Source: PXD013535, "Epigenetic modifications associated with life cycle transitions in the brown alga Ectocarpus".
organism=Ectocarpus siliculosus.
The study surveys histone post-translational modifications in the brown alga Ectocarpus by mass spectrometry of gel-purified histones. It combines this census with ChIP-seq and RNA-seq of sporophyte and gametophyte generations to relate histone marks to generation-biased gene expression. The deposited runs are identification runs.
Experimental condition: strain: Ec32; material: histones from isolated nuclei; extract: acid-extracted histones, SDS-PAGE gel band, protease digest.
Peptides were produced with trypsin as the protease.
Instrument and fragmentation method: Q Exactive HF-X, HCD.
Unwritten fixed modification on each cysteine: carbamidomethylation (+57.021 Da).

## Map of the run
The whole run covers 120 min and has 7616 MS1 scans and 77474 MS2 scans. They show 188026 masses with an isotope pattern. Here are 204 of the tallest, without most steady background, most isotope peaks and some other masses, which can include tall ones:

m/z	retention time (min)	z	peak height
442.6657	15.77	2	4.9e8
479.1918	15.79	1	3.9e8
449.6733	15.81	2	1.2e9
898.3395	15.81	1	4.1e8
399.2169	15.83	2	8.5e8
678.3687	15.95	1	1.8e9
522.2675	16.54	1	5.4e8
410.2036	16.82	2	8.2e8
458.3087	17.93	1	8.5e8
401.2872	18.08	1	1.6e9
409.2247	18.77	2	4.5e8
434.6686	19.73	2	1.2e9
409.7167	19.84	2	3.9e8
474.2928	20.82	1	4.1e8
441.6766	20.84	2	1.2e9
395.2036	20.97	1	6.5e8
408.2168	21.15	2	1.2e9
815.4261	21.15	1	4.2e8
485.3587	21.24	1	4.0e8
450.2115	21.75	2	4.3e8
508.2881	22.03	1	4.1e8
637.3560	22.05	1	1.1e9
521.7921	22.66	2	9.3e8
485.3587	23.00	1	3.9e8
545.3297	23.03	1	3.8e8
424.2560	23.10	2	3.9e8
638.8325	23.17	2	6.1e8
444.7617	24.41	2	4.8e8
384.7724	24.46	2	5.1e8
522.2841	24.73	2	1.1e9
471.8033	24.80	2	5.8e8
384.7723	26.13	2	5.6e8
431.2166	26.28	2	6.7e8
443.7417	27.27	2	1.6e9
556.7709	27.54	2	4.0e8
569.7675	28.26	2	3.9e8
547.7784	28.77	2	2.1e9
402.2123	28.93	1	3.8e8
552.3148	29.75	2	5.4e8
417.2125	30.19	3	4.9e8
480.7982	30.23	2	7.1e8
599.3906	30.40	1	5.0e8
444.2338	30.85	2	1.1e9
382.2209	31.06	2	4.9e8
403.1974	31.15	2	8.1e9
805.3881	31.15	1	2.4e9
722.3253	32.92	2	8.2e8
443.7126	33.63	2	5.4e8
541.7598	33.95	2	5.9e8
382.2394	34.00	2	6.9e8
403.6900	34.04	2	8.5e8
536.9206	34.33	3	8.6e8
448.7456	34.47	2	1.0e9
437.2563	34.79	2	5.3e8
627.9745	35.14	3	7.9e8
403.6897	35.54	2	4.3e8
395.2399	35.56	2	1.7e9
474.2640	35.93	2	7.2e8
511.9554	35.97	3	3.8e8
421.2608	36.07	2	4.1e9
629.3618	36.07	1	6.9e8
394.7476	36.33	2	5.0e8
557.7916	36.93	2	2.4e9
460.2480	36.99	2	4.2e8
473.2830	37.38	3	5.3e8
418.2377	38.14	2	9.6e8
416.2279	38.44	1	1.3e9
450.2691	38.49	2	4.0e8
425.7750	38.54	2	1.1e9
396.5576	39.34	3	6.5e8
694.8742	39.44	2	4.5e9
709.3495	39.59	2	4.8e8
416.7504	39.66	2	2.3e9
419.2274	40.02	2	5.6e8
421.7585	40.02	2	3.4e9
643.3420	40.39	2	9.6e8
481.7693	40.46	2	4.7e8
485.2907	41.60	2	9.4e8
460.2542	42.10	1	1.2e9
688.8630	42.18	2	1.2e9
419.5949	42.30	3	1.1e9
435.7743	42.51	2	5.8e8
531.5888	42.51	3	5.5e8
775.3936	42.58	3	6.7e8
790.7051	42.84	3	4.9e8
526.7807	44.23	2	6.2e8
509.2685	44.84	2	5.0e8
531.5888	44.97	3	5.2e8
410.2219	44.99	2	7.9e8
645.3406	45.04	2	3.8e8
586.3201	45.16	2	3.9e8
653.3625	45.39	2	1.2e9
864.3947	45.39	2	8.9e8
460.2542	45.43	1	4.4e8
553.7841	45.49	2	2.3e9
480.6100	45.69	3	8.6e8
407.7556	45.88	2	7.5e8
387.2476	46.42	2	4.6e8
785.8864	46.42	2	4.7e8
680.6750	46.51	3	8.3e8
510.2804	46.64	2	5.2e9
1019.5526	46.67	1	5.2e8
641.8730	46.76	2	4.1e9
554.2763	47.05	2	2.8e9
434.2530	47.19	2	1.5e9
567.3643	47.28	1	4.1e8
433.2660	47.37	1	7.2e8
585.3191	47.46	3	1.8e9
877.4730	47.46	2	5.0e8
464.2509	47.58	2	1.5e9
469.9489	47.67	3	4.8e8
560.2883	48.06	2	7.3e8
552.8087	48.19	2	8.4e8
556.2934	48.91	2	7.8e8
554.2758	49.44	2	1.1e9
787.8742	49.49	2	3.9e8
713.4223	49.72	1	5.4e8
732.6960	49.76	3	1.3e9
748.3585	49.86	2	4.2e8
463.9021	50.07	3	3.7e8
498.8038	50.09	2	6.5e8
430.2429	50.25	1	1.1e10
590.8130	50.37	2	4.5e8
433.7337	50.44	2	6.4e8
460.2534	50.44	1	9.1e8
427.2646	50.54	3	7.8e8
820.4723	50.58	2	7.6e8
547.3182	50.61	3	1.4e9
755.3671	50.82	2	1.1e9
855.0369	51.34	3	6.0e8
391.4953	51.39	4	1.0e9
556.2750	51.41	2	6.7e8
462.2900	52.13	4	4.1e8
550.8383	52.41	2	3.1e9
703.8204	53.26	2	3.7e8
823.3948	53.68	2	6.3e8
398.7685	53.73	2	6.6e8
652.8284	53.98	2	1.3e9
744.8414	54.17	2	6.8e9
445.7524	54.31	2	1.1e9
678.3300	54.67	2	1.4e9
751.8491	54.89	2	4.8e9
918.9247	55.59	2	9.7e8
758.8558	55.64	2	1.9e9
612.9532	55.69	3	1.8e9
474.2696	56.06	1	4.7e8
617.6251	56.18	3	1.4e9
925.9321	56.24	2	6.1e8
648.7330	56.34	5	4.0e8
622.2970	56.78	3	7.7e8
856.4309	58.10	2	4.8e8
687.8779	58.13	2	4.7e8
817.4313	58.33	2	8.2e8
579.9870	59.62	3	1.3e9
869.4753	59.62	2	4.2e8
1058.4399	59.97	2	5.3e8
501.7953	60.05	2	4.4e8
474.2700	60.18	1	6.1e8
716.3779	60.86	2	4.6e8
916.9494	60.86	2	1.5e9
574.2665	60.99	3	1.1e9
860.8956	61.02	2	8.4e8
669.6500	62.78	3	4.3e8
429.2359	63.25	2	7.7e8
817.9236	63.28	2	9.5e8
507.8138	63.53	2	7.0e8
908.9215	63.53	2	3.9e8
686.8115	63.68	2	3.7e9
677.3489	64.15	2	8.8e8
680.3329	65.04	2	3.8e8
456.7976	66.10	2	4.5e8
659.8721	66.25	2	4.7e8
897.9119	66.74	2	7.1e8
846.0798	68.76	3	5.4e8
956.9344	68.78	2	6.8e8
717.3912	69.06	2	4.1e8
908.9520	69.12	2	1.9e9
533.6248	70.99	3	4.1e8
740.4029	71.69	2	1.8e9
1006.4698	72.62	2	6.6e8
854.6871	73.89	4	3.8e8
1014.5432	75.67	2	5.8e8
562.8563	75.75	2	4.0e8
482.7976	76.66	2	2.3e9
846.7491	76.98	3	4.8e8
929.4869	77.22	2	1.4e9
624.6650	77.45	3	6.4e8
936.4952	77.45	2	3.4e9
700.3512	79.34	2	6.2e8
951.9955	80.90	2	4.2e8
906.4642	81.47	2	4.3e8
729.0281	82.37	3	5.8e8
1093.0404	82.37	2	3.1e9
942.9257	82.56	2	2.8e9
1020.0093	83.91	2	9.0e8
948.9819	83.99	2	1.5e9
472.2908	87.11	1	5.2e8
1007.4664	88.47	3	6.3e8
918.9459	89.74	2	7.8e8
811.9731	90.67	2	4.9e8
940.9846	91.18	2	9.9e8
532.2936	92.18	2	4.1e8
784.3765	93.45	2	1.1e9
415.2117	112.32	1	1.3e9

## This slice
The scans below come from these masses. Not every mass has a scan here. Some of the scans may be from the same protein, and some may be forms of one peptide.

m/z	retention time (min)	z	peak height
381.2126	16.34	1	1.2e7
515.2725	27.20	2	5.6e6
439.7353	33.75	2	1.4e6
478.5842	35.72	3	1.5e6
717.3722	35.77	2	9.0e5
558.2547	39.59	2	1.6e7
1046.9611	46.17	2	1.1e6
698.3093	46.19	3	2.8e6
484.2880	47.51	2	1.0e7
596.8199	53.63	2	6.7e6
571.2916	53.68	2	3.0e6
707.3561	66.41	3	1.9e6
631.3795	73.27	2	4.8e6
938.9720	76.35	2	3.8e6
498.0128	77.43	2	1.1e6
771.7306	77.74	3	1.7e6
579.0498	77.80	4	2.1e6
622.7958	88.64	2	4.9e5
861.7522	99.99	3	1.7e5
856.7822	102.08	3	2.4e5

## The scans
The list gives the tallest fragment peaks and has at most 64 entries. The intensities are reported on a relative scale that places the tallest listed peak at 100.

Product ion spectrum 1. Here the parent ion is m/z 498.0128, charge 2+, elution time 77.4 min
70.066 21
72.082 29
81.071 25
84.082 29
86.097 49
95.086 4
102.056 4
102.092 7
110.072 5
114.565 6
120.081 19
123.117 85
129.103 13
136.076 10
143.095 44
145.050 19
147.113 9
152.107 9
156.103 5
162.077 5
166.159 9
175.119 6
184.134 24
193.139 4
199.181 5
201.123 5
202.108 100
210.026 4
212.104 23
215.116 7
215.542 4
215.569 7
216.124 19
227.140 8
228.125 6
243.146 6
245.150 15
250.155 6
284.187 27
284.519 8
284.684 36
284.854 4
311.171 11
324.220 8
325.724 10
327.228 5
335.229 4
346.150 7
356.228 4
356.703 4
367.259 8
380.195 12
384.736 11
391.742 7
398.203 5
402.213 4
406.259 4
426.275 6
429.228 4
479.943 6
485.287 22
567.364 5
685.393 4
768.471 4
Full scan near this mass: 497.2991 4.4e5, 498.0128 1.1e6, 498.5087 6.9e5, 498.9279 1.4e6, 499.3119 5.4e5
Ranking: unidentified

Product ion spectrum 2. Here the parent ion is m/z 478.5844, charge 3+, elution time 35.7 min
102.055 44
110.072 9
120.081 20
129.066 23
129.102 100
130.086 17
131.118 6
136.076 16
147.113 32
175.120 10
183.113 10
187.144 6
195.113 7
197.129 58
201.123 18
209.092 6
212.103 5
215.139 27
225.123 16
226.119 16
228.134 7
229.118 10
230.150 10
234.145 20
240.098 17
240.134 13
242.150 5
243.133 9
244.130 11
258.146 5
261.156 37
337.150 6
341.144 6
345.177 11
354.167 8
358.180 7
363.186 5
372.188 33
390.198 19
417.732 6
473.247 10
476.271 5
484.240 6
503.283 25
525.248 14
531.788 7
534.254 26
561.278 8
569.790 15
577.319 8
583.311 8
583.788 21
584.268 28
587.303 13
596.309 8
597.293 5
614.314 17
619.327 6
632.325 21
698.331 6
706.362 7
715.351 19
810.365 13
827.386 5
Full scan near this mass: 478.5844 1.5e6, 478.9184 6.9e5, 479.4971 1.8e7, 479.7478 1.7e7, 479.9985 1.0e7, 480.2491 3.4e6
Ranking: {"EIEVEKETLESK": 0.99}
Source protein: ABC transporter (Esi_0017_0096, D7FMK7)
Peak identities: 147.113 (y1), 234.145 (y2), 363.186 (y3), 476.271 (y4), 577.319 (y5), 706.362 (y6), 417.732 (y7^2), 531.788 (y9^2), 596.309 (y10^2), 243.133 (b2), 129.102 (y1-18), 130.086 (y1-17), 345.177 (y3-18), 473.247 (y8-18^2), 587.303 (y10-18^2), 225.123 (b2-18), 354.167 (b3-18), 102.055 (a1), 215.139 (a2)

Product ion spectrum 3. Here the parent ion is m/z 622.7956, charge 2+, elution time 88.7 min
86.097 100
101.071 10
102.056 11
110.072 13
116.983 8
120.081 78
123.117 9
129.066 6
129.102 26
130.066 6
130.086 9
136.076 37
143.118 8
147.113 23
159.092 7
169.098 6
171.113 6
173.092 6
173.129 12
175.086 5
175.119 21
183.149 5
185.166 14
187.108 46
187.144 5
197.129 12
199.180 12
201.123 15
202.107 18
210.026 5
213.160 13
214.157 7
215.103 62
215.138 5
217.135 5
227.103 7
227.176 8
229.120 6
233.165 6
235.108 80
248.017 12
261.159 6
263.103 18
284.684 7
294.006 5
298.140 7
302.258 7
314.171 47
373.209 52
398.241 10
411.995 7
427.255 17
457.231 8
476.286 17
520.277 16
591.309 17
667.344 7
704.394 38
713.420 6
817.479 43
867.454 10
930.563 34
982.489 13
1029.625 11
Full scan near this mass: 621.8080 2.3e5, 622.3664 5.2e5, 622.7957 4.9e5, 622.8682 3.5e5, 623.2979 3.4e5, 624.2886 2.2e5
Ranking: {"DFDSLFFPEK": 0.99}
Source protein: AAA+ ATPase domain-containing protein (Esi_0019_0100, D8LH94)
Peak identities: 147.113 (y1), 373.209 (y3), 520.277 (y4), 667.344 (y5), 867.454 (y7), 982.489 (y8), 263.103 (b2), 129.102 (y1-18), 130.086 (y1-17), 235.108 (a2), 86.097 (Imm-L/I), 102.056 (Imm-E), 120.081 (Imm-F)
Further peaks fit a co-eluting peptide: DVVILLDSITR [z=2] - 175.119 (y1), 215.103 (b2), 314.171 (b3), 427.255 (b4), 476.286 (y4), 591.309 (y5), 704.394 (y6), 817.479 (y7), 930.563 (y8), 1029.625 (y9)

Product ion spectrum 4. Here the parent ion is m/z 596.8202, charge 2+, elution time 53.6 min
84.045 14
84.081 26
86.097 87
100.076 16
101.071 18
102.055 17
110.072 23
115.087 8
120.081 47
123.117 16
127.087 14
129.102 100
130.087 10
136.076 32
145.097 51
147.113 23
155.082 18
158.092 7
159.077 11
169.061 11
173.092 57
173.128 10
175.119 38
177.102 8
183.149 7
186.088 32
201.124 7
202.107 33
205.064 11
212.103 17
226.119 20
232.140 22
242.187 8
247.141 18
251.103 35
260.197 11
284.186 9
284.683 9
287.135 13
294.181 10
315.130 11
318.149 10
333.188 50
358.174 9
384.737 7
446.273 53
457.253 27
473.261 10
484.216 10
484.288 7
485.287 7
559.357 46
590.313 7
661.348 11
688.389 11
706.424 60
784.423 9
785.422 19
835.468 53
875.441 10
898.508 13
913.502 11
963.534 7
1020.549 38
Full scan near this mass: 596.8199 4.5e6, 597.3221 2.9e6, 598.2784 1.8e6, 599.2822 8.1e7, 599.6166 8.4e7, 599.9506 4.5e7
Ranking: {"ATGQEFLLTGR": 0.99}
Source protein: Uncharacterized protein (Esi_0050_0016, D7G360)
Peak identities: 175.119 (y1), 232.140 (y2), 333.188 (y3), 446.273 (y4), 559.357 (y5), 706.424 (y6), 835.468 (y7), 963.534 (y8), 1020.549 (y9), 173.092 (b2), 358.174 (b4), 158.092 (y1-17), 473.261 (y8-18^2), 155.082 (b2-18), 212.103 (b3-18), 145.097 (a2), 159.077 (internal TG), 186.088 (internal GQ), 287.135 (internal TGQ), 315.130 (internal GQE), 84.045 (Imm-E-18), 86.097 (Imm-L/I), 101.071 (Imm-Q), 102.055 (Imm-E), 120.081 (Imm-F)

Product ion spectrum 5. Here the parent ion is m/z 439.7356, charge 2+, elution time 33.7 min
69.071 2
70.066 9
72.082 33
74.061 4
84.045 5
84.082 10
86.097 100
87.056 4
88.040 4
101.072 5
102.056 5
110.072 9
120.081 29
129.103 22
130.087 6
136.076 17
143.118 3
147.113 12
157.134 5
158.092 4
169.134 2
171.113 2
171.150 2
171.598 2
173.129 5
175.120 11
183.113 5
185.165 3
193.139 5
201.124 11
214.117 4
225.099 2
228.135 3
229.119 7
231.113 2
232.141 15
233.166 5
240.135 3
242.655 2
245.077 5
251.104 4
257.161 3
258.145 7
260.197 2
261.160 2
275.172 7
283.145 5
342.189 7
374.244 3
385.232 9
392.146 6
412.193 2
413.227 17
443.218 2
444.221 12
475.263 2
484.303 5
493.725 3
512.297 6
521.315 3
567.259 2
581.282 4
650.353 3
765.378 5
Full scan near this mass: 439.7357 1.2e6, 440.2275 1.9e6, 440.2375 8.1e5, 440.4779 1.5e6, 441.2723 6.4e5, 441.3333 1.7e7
Ranking: {"IDEFVQK": 0.99}
Source protein: AAA+ ATPase domain-containing protein (Esi_0019_0100, D8LH94)
Peak identities: 147.113 (y1), 275.172 (y2), 374.244 (y3), 521.315 (y4), 261.160 (y4^2), 650.353 (y5), 765.378 (y6), 229.119 (b2), 129.103 (y1-18), 130.087 (y1-17), 257.161 (y2-18), 258.145 (y2-17), 201.124 (a2), 228.135 (internal VQ), 245.077 (internal DE), 392.146 (internal DEF), 72.082 (Imm-V), 84.045 (Imm-E-18), 84.082 (Imm-K-17), 86.097 (Imm-L/I), 88.040 (Imm-D), 101.072 (Imm-Q), 102.056 (Imm-E), 120.081 (Imm-F)
Further peaks fit a co-eluting peptide: RGQAVLFYNQHPDGR [z=4] - 175.120 (y1), 232.141 (y2), 342.189 (b3), 413.227 (b4), 444.221 (y4), 512.297 (b5), 581.282 (y5)

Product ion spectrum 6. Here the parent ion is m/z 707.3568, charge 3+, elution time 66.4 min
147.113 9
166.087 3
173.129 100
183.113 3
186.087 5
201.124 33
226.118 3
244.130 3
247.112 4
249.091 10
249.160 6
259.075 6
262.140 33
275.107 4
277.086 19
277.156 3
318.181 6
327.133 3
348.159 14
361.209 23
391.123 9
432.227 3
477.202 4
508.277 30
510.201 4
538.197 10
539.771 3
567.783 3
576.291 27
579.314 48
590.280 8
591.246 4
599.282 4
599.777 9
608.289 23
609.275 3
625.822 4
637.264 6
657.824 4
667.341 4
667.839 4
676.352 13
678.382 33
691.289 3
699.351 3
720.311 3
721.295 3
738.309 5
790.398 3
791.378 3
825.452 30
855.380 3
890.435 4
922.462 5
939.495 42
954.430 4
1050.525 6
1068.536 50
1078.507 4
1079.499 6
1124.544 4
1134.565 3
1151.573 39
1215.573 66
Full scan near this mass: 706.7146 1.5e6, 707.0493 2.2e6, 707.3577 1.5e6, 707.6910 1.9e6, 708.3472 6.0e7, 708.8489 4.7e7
Ranking: {"YLYTLIANEEFASSAGKDK": 0.25}
Source protein: AAA+ ATPase domain-containing protein (Esi_0019_0100, D8LH94), if the peptide is right
Peak identities: 147.113 (y1), 262.140 (y2), 790.398 (y15^2), 922.462 (y17^2), 277.156 (b2), 244.130 (y2-18), 249.160 (a2)
Further peaks fit a co-eluting peptide: TVM[Oxidation]ENFVAFVDK [z=2] - 201.124 (b2), 348.159 (b3), 361.209 (y3), 477.202 (b4), 508.277 (y4), 579.314 (y5), 591.246 (b5), 678.382 (y6), 825.452 (y7), 939.495 (y8), 1068.536 (y9), 1215.573 (y10)

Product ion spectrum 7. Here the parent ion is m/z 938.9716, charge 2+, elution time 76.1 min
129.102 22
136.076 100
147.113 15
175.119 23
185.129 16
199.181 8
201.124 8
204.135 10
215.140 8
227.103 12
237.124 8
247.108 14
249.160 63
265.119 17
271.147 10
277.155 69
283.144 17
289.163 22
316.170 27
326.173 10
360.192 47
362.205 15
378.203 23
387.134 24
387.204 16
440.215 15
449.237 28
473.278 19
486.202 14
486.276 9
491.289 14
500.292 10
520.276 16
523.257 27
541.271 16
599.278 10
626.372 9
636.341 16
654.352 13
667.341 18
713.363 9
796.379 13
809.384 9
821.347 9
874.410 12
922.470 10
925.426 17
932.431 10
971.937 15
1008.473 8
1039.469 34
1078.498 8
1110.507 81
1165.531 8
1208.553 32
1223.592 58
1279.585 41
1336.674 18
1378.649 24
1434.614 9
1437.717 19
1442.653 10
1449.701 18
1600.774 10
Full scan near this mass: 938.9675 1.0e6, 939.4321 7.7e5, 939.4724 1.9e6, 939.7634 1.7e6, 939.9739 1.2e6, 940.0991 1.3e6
Ranking: {"YLYTLIANEEFASSAGK": 0.99}
Source protein: AAA+ ATPase domain-containing protein (Esi_0019_0100, D8LH94)
Peak identities: 147.113 (y1), 204.135 (y2), 362.205 (y4), 449.237 (y5), 520.276 (y6), 667.341 (y7), 796.379 (y8), 925.426 (y9), 1039.469 (y10), 1110.507 (y11), 1223.592 (y12), 1336.674 (y13), 1437.717 (y14), 1600.774 (y15), 277.155 (b2), 440.215 (b3), 541.271 (b4), 654.352 (b5), 129.102 (y1-18), 523.257 (b4-18), 636.341 (b5-18), 249.160 (a2), 185.129 (internal IA), 215.140 (internal TL), 237.124 (internal YT-28), 247.108 (internal YT-18), 265.119 (internal YT), 360.192 (internal LYT-18), 378.203 (internal LYT), 491.289 (internal LYTL), 136.076 (Imm-Y)

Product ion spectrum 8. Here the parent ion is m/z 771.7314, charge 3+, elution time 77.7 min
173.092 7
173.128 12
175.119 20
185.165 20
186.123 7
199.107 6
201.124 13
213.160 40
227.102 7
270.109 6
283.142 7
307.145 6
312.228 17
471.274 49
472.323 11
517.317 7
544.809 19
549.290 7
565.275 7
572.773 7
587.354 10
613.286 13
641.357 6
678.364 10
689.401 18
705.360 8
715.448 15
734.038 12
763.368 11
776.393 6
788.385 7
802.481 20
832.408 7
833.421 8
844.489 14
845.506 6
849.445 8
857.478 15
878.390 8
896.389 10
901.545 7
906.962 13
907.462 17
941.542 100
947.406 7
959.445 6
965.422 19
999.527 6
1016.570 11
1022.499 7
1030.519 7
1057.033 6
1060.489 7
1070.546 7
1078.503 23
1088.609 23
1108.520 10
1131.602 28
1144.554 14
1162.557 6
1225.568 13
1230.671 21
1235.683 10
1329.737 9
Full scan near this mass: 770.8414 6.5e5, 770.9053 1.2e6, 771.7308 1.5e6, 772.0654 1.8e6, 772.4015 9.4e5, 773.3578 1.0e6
Ranking: {"LSDGKDFDSLFFPEKDALLR": 0.99}
Source protein: AAA+ ATPase domain-containing protein (Esi_0019_0100, D8LH94)
Peak identities: 175.119 (y1), 472.323 (y4), 587.354 (y5), 715.448 (y6), 844.489 (y7), 941.542 (y8), 471.274 (y8^2), 1088.609 (y9), 544.809 (y9^2), 1235.683 (y10), 849.445 (y14^2), 906.962 (y15^2), 999.527 (y17^2), 1057.033 (y18^2), 734.038 (y19^3), 201.124 (b2), 763.368 (b7), 878.390 (b8), 965.422 (b9), 1078.503 (b10), 1225.568 (b11), 613.286 (b11^2), 947.406 (b9-18), 1060.489 (b10-18), 173.128 (a2), 186.123 (internal GK), 199.107 (internal PE-28), 227.102 (internal PE), 907.462 (y15^2 isotope)

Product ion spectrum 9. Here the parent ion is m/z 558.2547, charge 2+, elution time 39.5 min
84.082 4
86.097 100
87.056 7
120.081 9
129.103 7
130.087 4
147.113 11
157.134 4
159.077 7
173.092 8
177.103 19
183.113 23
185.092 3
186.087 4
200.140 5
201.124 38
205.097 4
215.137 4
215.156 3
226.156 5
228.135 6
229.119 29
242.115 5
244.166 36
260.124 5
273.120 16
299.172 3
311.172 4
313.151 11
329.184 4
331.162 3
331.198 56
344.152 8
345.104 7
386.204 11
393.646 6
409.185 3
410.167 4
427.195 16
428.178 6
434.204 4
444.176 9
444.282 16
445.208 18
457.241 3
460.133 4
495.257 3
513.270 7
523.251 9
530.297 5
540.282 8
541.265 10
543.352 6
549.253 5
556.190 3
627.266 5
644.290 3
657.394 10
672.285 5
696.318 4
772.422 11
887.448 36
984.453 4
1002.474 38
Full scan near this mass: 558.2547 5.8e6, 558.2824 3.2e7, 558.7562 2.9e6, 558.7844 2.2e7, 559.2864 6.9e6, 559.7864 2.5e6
Ranking: no confident match

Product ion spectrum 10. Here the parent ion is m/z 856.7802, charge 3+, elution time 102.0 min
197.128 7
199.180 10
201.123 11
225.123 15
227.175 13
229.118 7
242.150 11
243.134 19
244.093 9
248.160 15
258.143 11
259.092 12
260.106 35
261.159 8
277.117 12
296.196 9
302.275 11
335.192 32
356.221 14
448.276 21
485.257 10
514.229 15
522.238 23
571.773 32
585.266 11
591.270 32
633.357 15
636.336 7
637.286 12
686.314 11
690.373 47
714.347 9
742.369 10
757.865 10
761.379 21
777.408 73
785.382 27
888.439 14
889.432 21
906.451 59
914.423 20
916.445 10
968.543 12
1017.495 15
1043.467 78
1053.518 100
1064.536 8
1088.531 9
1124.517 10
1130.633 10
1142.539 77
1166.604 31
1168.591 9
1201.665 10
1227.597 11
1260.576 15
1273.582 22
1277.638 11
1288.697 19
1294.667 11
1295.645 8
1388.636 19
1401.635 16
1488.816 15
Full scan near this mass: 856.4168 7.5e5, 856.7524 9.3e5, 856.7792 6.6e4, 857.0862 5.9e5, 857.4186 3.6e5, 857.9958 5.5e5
Ranking: {"SGLAAAAAELLLVGAGDAQQAVGTEER": 0.90}
Source protein: Uncharacterized protein (Esi_0474_0012, D7G2F9)
Peak identities: 591.270 (y5), 761.379 (y7), 889.432 (y8), 1017.495 (y9), 1088.531 (y10), 1260.576 (y12), 1388.636 (y14), 258.143 (b3), 742.369 (b9), 968.543 (b11), 686.314 (y14-17^2)

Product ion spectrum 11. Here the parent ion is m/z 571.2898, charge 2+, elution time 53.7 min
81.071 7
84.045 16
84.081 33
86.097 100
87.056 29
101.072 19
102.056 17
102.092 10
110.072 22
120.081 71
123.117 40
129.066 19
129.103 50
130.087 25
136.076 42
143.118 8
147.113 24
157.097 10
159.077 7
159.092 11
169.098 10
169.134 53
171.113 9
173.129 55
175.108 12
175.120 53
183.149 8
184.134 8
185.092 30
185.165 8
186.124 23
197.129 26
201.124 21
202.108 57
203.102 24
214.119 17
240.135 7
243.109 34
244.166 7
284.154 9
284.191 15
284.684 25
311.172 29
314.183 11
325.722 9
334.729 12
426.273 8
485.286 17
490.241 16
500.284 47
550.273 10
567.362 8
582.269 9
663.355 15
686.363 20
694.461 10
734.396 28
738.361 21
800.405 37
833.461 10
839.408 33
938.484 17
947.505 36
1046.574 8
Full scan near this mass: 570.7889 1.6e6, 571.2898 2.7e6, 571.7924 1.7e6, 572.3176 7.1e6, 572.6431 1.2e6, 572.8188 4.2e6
Ranking: {"GANVNWPLDR": 0.99}
Source protein: Uncharacterized protein (Esi_0050_0016, D7G360)
Peak identities: 175.120 (y1), 500.284 (y4), 686.363 (y5), 800.405 (y6), 129.066 (b2), 243.109 (b3), 101.072 (a2), 86.097 (Imm-L/I), 87.056 (Imm-N), 159.092 (Imm-W)

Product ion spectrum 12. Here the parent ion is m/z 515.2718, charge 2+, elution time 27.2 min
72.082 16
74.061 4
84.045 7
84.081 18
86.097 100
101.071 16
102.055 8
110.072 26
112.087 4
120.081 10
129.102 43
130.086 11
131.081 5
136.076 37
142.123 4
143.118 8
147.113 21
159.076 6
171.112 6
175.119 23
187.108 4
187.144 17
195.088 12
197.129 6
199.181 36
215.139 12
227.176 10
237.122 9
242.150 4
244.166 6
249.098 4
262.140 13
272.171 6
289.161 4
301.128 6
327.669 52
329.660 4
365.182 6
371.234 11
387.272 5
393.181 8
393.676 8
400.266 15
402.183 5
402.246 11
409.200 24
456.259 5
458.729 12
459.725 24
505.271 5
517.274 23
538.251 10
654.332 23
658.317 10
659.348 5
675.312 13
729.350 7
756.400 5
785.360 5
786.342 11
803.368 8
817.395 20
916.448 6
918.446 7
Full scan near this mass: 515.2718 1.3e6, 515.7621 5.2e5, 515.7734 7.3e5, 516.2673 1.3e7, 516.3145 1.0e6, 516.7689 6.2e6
Ranking: {"ILQHFEDK": 0.99}
Source protein: AAA+ ATPase domain-containing protein (Esi_0019_0100, D8LH94)
Peak identities: 147.113 (y1), 262.140 (y2), 538.251 (y4), 675.312 (y5), 803.368 (y6), 916.448 (y7), 458.729 (y7^2), 227.176 (b2), 129.102 (y1-18), 130.086 (y1-17), 785.360 (y6-18), 786.342 (y6-17), 393.181 (y6-18^2), 393.676 (y6-17^2), 199.181 (a2), 84.045 (Imm-E-18), 84.081 (Imm-K-17), 86.097 (Imm-L/I), 101.071 (Imm-Q), 102.055 (Imm-E), 110.072 (Imm-H), 120.081 (Imm-F)

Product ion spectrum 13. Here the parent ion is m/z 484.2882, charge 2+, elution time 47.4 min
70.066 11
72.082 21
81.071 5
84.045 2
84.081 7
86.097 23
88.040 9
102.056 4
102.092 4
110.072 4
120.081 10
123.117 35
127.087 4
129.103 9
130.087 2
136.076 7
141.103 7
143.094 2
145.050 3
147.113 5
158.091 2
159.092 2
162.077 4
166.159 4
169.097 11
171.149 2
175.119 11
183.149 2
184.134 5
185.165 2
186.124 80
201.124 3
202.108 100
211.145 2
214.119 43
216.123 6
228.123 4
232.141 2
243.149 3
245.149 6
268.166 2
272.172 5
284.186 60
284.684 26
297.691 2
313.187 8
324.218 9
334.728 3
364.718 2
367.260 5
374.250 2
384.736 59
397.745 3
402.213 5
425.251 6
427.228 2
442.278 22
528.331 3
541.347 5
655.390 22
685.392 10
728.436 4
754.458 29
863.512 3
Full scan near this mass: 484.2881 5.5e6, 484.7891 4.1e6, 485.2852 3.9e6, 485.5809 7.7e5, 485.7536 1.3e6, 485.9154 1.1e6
Ranking: {"NVVNVPLGR": 0.99}
Source protein: AAA+ ATPase domain-containing protein (Esi_0019_0100, D8LH94)
Peak identities: 175.119 (y1), 232.141 (y2), 442.278 (y4), 541.347 (y5), 655.390 (y6), 754.458 (y7), 214.119 (b2), 313.187 (b3), 427.228 (b4), 158.091 (y1-17), 425.251 (y4-17), 186.124 (a2), 268.166 (internal PLG), 70.066 (Imm-P), 72.082 (Imm-V), 86.097 (Imm-L/I)

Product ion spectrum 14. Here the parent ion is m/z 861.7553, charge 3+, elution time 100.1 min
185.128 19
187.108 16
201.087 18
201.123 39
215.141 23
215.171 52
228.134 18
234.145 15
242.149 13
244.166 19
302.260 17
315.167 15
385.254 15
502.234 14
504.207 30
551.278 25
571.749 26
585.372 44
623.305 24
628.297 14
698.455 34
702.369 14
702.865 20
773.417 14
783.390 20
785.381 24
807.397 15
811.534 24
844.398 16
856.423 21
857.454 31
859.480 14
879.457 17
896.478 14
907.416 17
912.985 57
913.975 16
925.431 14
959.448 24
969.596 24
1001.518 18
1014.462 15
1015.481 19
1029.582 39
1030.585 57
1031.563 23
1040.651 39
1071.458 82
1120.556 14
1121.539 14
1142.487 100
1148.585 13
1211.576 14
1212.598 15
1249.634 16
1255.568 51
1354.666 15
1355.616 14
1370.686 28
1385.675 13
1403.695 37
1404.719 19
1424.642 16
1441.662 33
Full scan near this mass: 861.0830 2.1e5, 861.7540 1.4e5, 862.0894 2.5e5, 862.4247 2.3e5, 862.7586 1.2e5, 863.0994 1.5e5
Ranking: unknown

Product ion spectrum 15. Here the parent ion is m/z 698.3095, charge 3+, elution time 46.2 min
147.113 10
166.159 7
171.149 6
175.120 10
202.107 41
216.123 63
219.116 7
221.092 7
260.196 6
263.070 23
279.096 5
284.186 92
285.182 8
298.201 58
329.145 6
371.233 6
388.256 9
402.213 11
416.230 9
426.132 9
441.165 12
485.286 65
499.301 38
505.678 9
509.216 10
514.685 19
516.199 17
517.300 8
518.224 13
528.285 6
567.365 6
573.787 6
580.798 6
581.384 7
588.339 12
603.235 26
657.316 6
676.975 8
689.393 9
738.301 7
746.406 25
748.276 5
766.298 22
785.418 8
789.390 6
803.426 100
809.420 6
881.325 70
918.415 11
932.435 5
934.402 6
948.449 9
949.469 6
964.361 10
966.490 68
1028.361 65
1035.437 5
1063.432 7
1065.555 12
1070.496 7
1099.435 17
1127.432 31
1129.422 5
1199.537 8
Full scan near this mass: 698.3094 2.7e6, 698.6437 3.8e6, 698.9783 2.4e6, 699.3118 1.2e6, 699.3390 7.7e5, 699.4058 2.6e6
Ranking: {"RDEDSYDM[Oxidation]VYGGTAEQLK": 0.99}
Source protein: AAA+ ATPase domain-containing protein (Esi_0019_0100, D8LH94)
Peak identities: 147.113 (y1), 260.196 (y2), 388.256 (y3), 517.300 (y4), 588.339 (y5), 689.393 (y6), 746.406 (y7), 803.426 (y8), 402.213 (y8^2), 966.490 (y9), 1065.555 (y10), 516.199 (b4), 603.235 (b5), 766.298 (b6), 881.325 (b7), 441.165 (b7^2), 1028.361 (b8), 514.685 (b8^2), 1127.432 (b9), 371.233 (y3-17), 785.418 (y8-18), 949.469 (y9-17), 964.361 (b8-64), 505.678 (b8-18^2), 1063.432 (b9-64), 738.301 (a6), 1099.435 (a9), 676.975 (precursor-64^3), 221.092 (internal YG), 263.070 (internal DM[Oxidation]), 279.096 (internal YD), 329.145 (internal AEQ), 426.132 (internal YDM[Oxidation])

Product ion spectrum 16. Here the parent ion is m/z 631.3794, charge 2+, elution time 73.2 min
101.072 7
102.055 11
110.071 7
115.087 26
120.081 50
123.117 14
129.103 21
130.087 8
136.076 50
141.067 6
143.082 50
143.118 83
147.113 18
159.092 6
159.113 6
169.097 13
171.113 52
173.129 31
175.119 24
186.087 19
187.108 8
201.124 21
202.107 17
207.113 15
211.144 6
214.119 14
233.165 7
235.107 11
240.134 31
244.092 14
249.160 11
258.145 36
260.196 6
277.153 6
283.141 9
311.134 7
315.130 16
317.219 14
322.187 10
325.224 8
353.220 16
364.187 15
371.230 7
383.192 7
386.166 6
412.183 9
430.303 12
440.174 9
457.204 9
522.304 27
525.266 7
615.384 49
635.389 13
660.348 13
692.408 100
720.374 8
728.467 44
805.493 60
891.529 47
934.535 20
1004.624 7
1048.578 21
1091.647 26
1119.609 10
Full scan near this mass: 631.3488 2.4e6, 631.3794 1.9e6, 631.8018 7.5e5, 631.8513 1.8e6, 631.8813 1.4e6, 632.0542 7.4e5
Ranking: {"AVSLYIGQLGLK": 0.99}
Source protein: AAA+ ATPase domain-containing protein (Esi_0019_0100, D8LH94)
Peak identities: 147.113 (y1), 260.196 (y2), 317.219 (y3), 430.303 (y4), 615.384 (y6), 728.467 (y7), 891.529 (y8), 1091.647 (y10), 171.113 (b2), 258.145 (b3), 371.230 (b4), 129.103 (y1-18), 130.087 (y1-17), 240.134 (b3-18), 353.220 (b4-18), 143.118 (a2), 364.187 (internal SLY), 101.072 (Imm-Q), 136.076 (Imm-Y)

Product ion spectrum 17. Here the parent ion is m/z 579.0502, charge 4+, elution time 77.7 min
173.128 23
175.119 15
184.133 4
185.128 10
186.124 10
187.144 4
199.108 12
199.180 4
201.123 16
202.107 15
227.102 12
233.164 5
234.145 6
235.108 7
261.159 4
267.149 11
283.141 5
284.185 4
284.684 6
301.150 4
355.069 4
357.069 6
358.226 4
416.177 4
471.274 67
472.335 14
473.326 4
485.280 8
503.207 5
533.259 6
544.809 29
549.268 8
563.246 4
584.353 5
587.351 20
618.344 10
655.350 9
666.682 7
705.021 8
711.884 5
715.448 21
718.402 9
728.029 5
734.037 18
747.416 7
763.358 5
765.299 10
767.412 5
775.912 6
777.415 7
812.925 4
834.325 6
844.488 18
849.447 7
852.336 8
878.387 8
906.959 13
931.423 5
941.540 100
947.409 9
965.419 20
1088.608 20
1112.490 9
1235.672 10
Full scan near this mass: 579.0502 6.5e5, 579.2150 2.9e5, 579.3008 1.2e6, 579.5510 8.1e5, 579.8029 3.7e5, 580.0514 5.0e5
Same neutral mass as scan 8, in a different charge state and at about the same time. The peaks in common include that scan's y8, y8^2, y9, y9^2, y10, y14^2, y15^2 and y19^3.
Ranking: {"LSDGKDFDSLFFPEKDALLR": 0.99}
Source protein: AAA+ ATPase domain-containing protein (Esi_0019_0100, D8LH94)
Peak identities: 175.119 (y1), 587.351 (y5), 715.448 (y6), 358.226 (y6^2), 844.488 (y7), 941.540 (y8), 471.274 (y8^2), 1088.608 (y9), 544.809 (y9^2), 1235.672 (y10), 618.344 (y10^2), 718.402 (y12^2), 775.912 (y13^2), 849.447 (y14^2), 906.959 (y15^2), 666.682 (y17^3), 705.021 (y18^3), 734.037 (y19^3), 201.123 (b2), 763.358 (b7), 878.387 (b8), 965.419 (b9), 947.409 (b9-18), 173.128 (a2), 185.128 (internal AL), 186.124 (internal GK), 199.108 (internal PE-28), 227.102 (internal PE), 233.164 (internal LF-28), 261.159 (internal LF), 301.150 (internal DGK), 416.177 (internal DGKD)

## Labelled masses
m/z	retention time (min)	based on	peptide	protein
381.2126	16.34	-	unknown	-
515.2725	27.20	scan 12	ILQHFEDK	AAA+ ATPase domain-containing protein (D8LH94)
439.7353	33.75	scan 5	IDEFVQK	AAA+ ATPase domain-containing protein (D8LH94)
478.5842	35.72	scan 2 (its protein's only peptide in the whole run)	EIEVEKETLESK	ABC transporter (D7FMK7) (rests on one peptide)
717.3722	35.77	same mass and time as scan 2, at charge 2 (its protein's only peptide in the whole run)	EIEVEKETLESK	ABC transporter (D7FMK7) (rests on one peptide)
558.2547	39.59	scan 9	unknown	-
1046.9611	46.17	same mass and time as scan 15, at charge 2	RDEDSYDM[Oxidation]VYGGTAEQLK	AAA+ ATPase domain-containing protein (D8LH94)
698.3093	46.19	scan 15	RDEDSYDM[Oxidation]VYGGTAEQLK	AAA+ ATPase domain-containing protein (D8LH94)
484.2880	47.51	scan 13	NVVNVPLGR	AAA+ ATPase domain-containing protein (D8LH94)
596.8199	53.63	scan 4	ATGQEFLLTGR	Uncharacterized protein (D7G360)
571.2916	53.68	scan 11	GANVNWPLDR	Uncharacterized protein (D7G360)
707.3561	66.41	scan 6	YLYTLIANEEFASSAGKDK (only a guess)	AAA+ ATPase domain-containing protein (D8LH94), if the peptide is right
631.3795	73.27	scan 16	AVSLYIGQLGLK	AAA+ ATPase domain-containing protein (D8LH94)
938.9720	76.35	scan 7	YLYTLIANEEFASSAGK	AAA+ ATPase domain-containing protein (D8LH94)
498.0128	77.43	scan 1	unknown	-
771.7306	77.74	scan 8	LSDGKDFDSLFFPEKDALLR	AAA+ ATPase domain-containing protein (D8LH94)
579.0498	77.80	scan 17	LSDGKDFDSLFFPEKDALLR	AAA+ ATPase domain-containing protein (D8LH94)
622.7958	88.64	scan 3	DFDSLFFPEK	AAA+ ATPase domain-containing protein (D8LH94)
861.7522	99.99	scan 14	unknown	-
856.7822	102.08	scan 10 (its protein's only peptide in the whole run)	SGLAAAAAELLLVGAGDAQQAVGTEER	Uncharacterized protein (D7G2F9) (rests on one peptide)

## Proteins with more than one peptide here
- Scans 3, 5, 7, 8, 12, 13, 15, 16 and 17: 8 peptides of AAA+ ATPase domain-containing protein (Esi_0019_0100, D8LH94). These scans cover residues 92-103, 120-137, 200-206, 224-240, 255-282 and 321-329 of its 766 residues. Scan 6 may belong here too.
- Scans 4 and 11: 2 peptides of Uncharacterized protein (Esi_0050_0016, D7G360). These scans cover residues 66-75 and 159-169 of its 359 residues.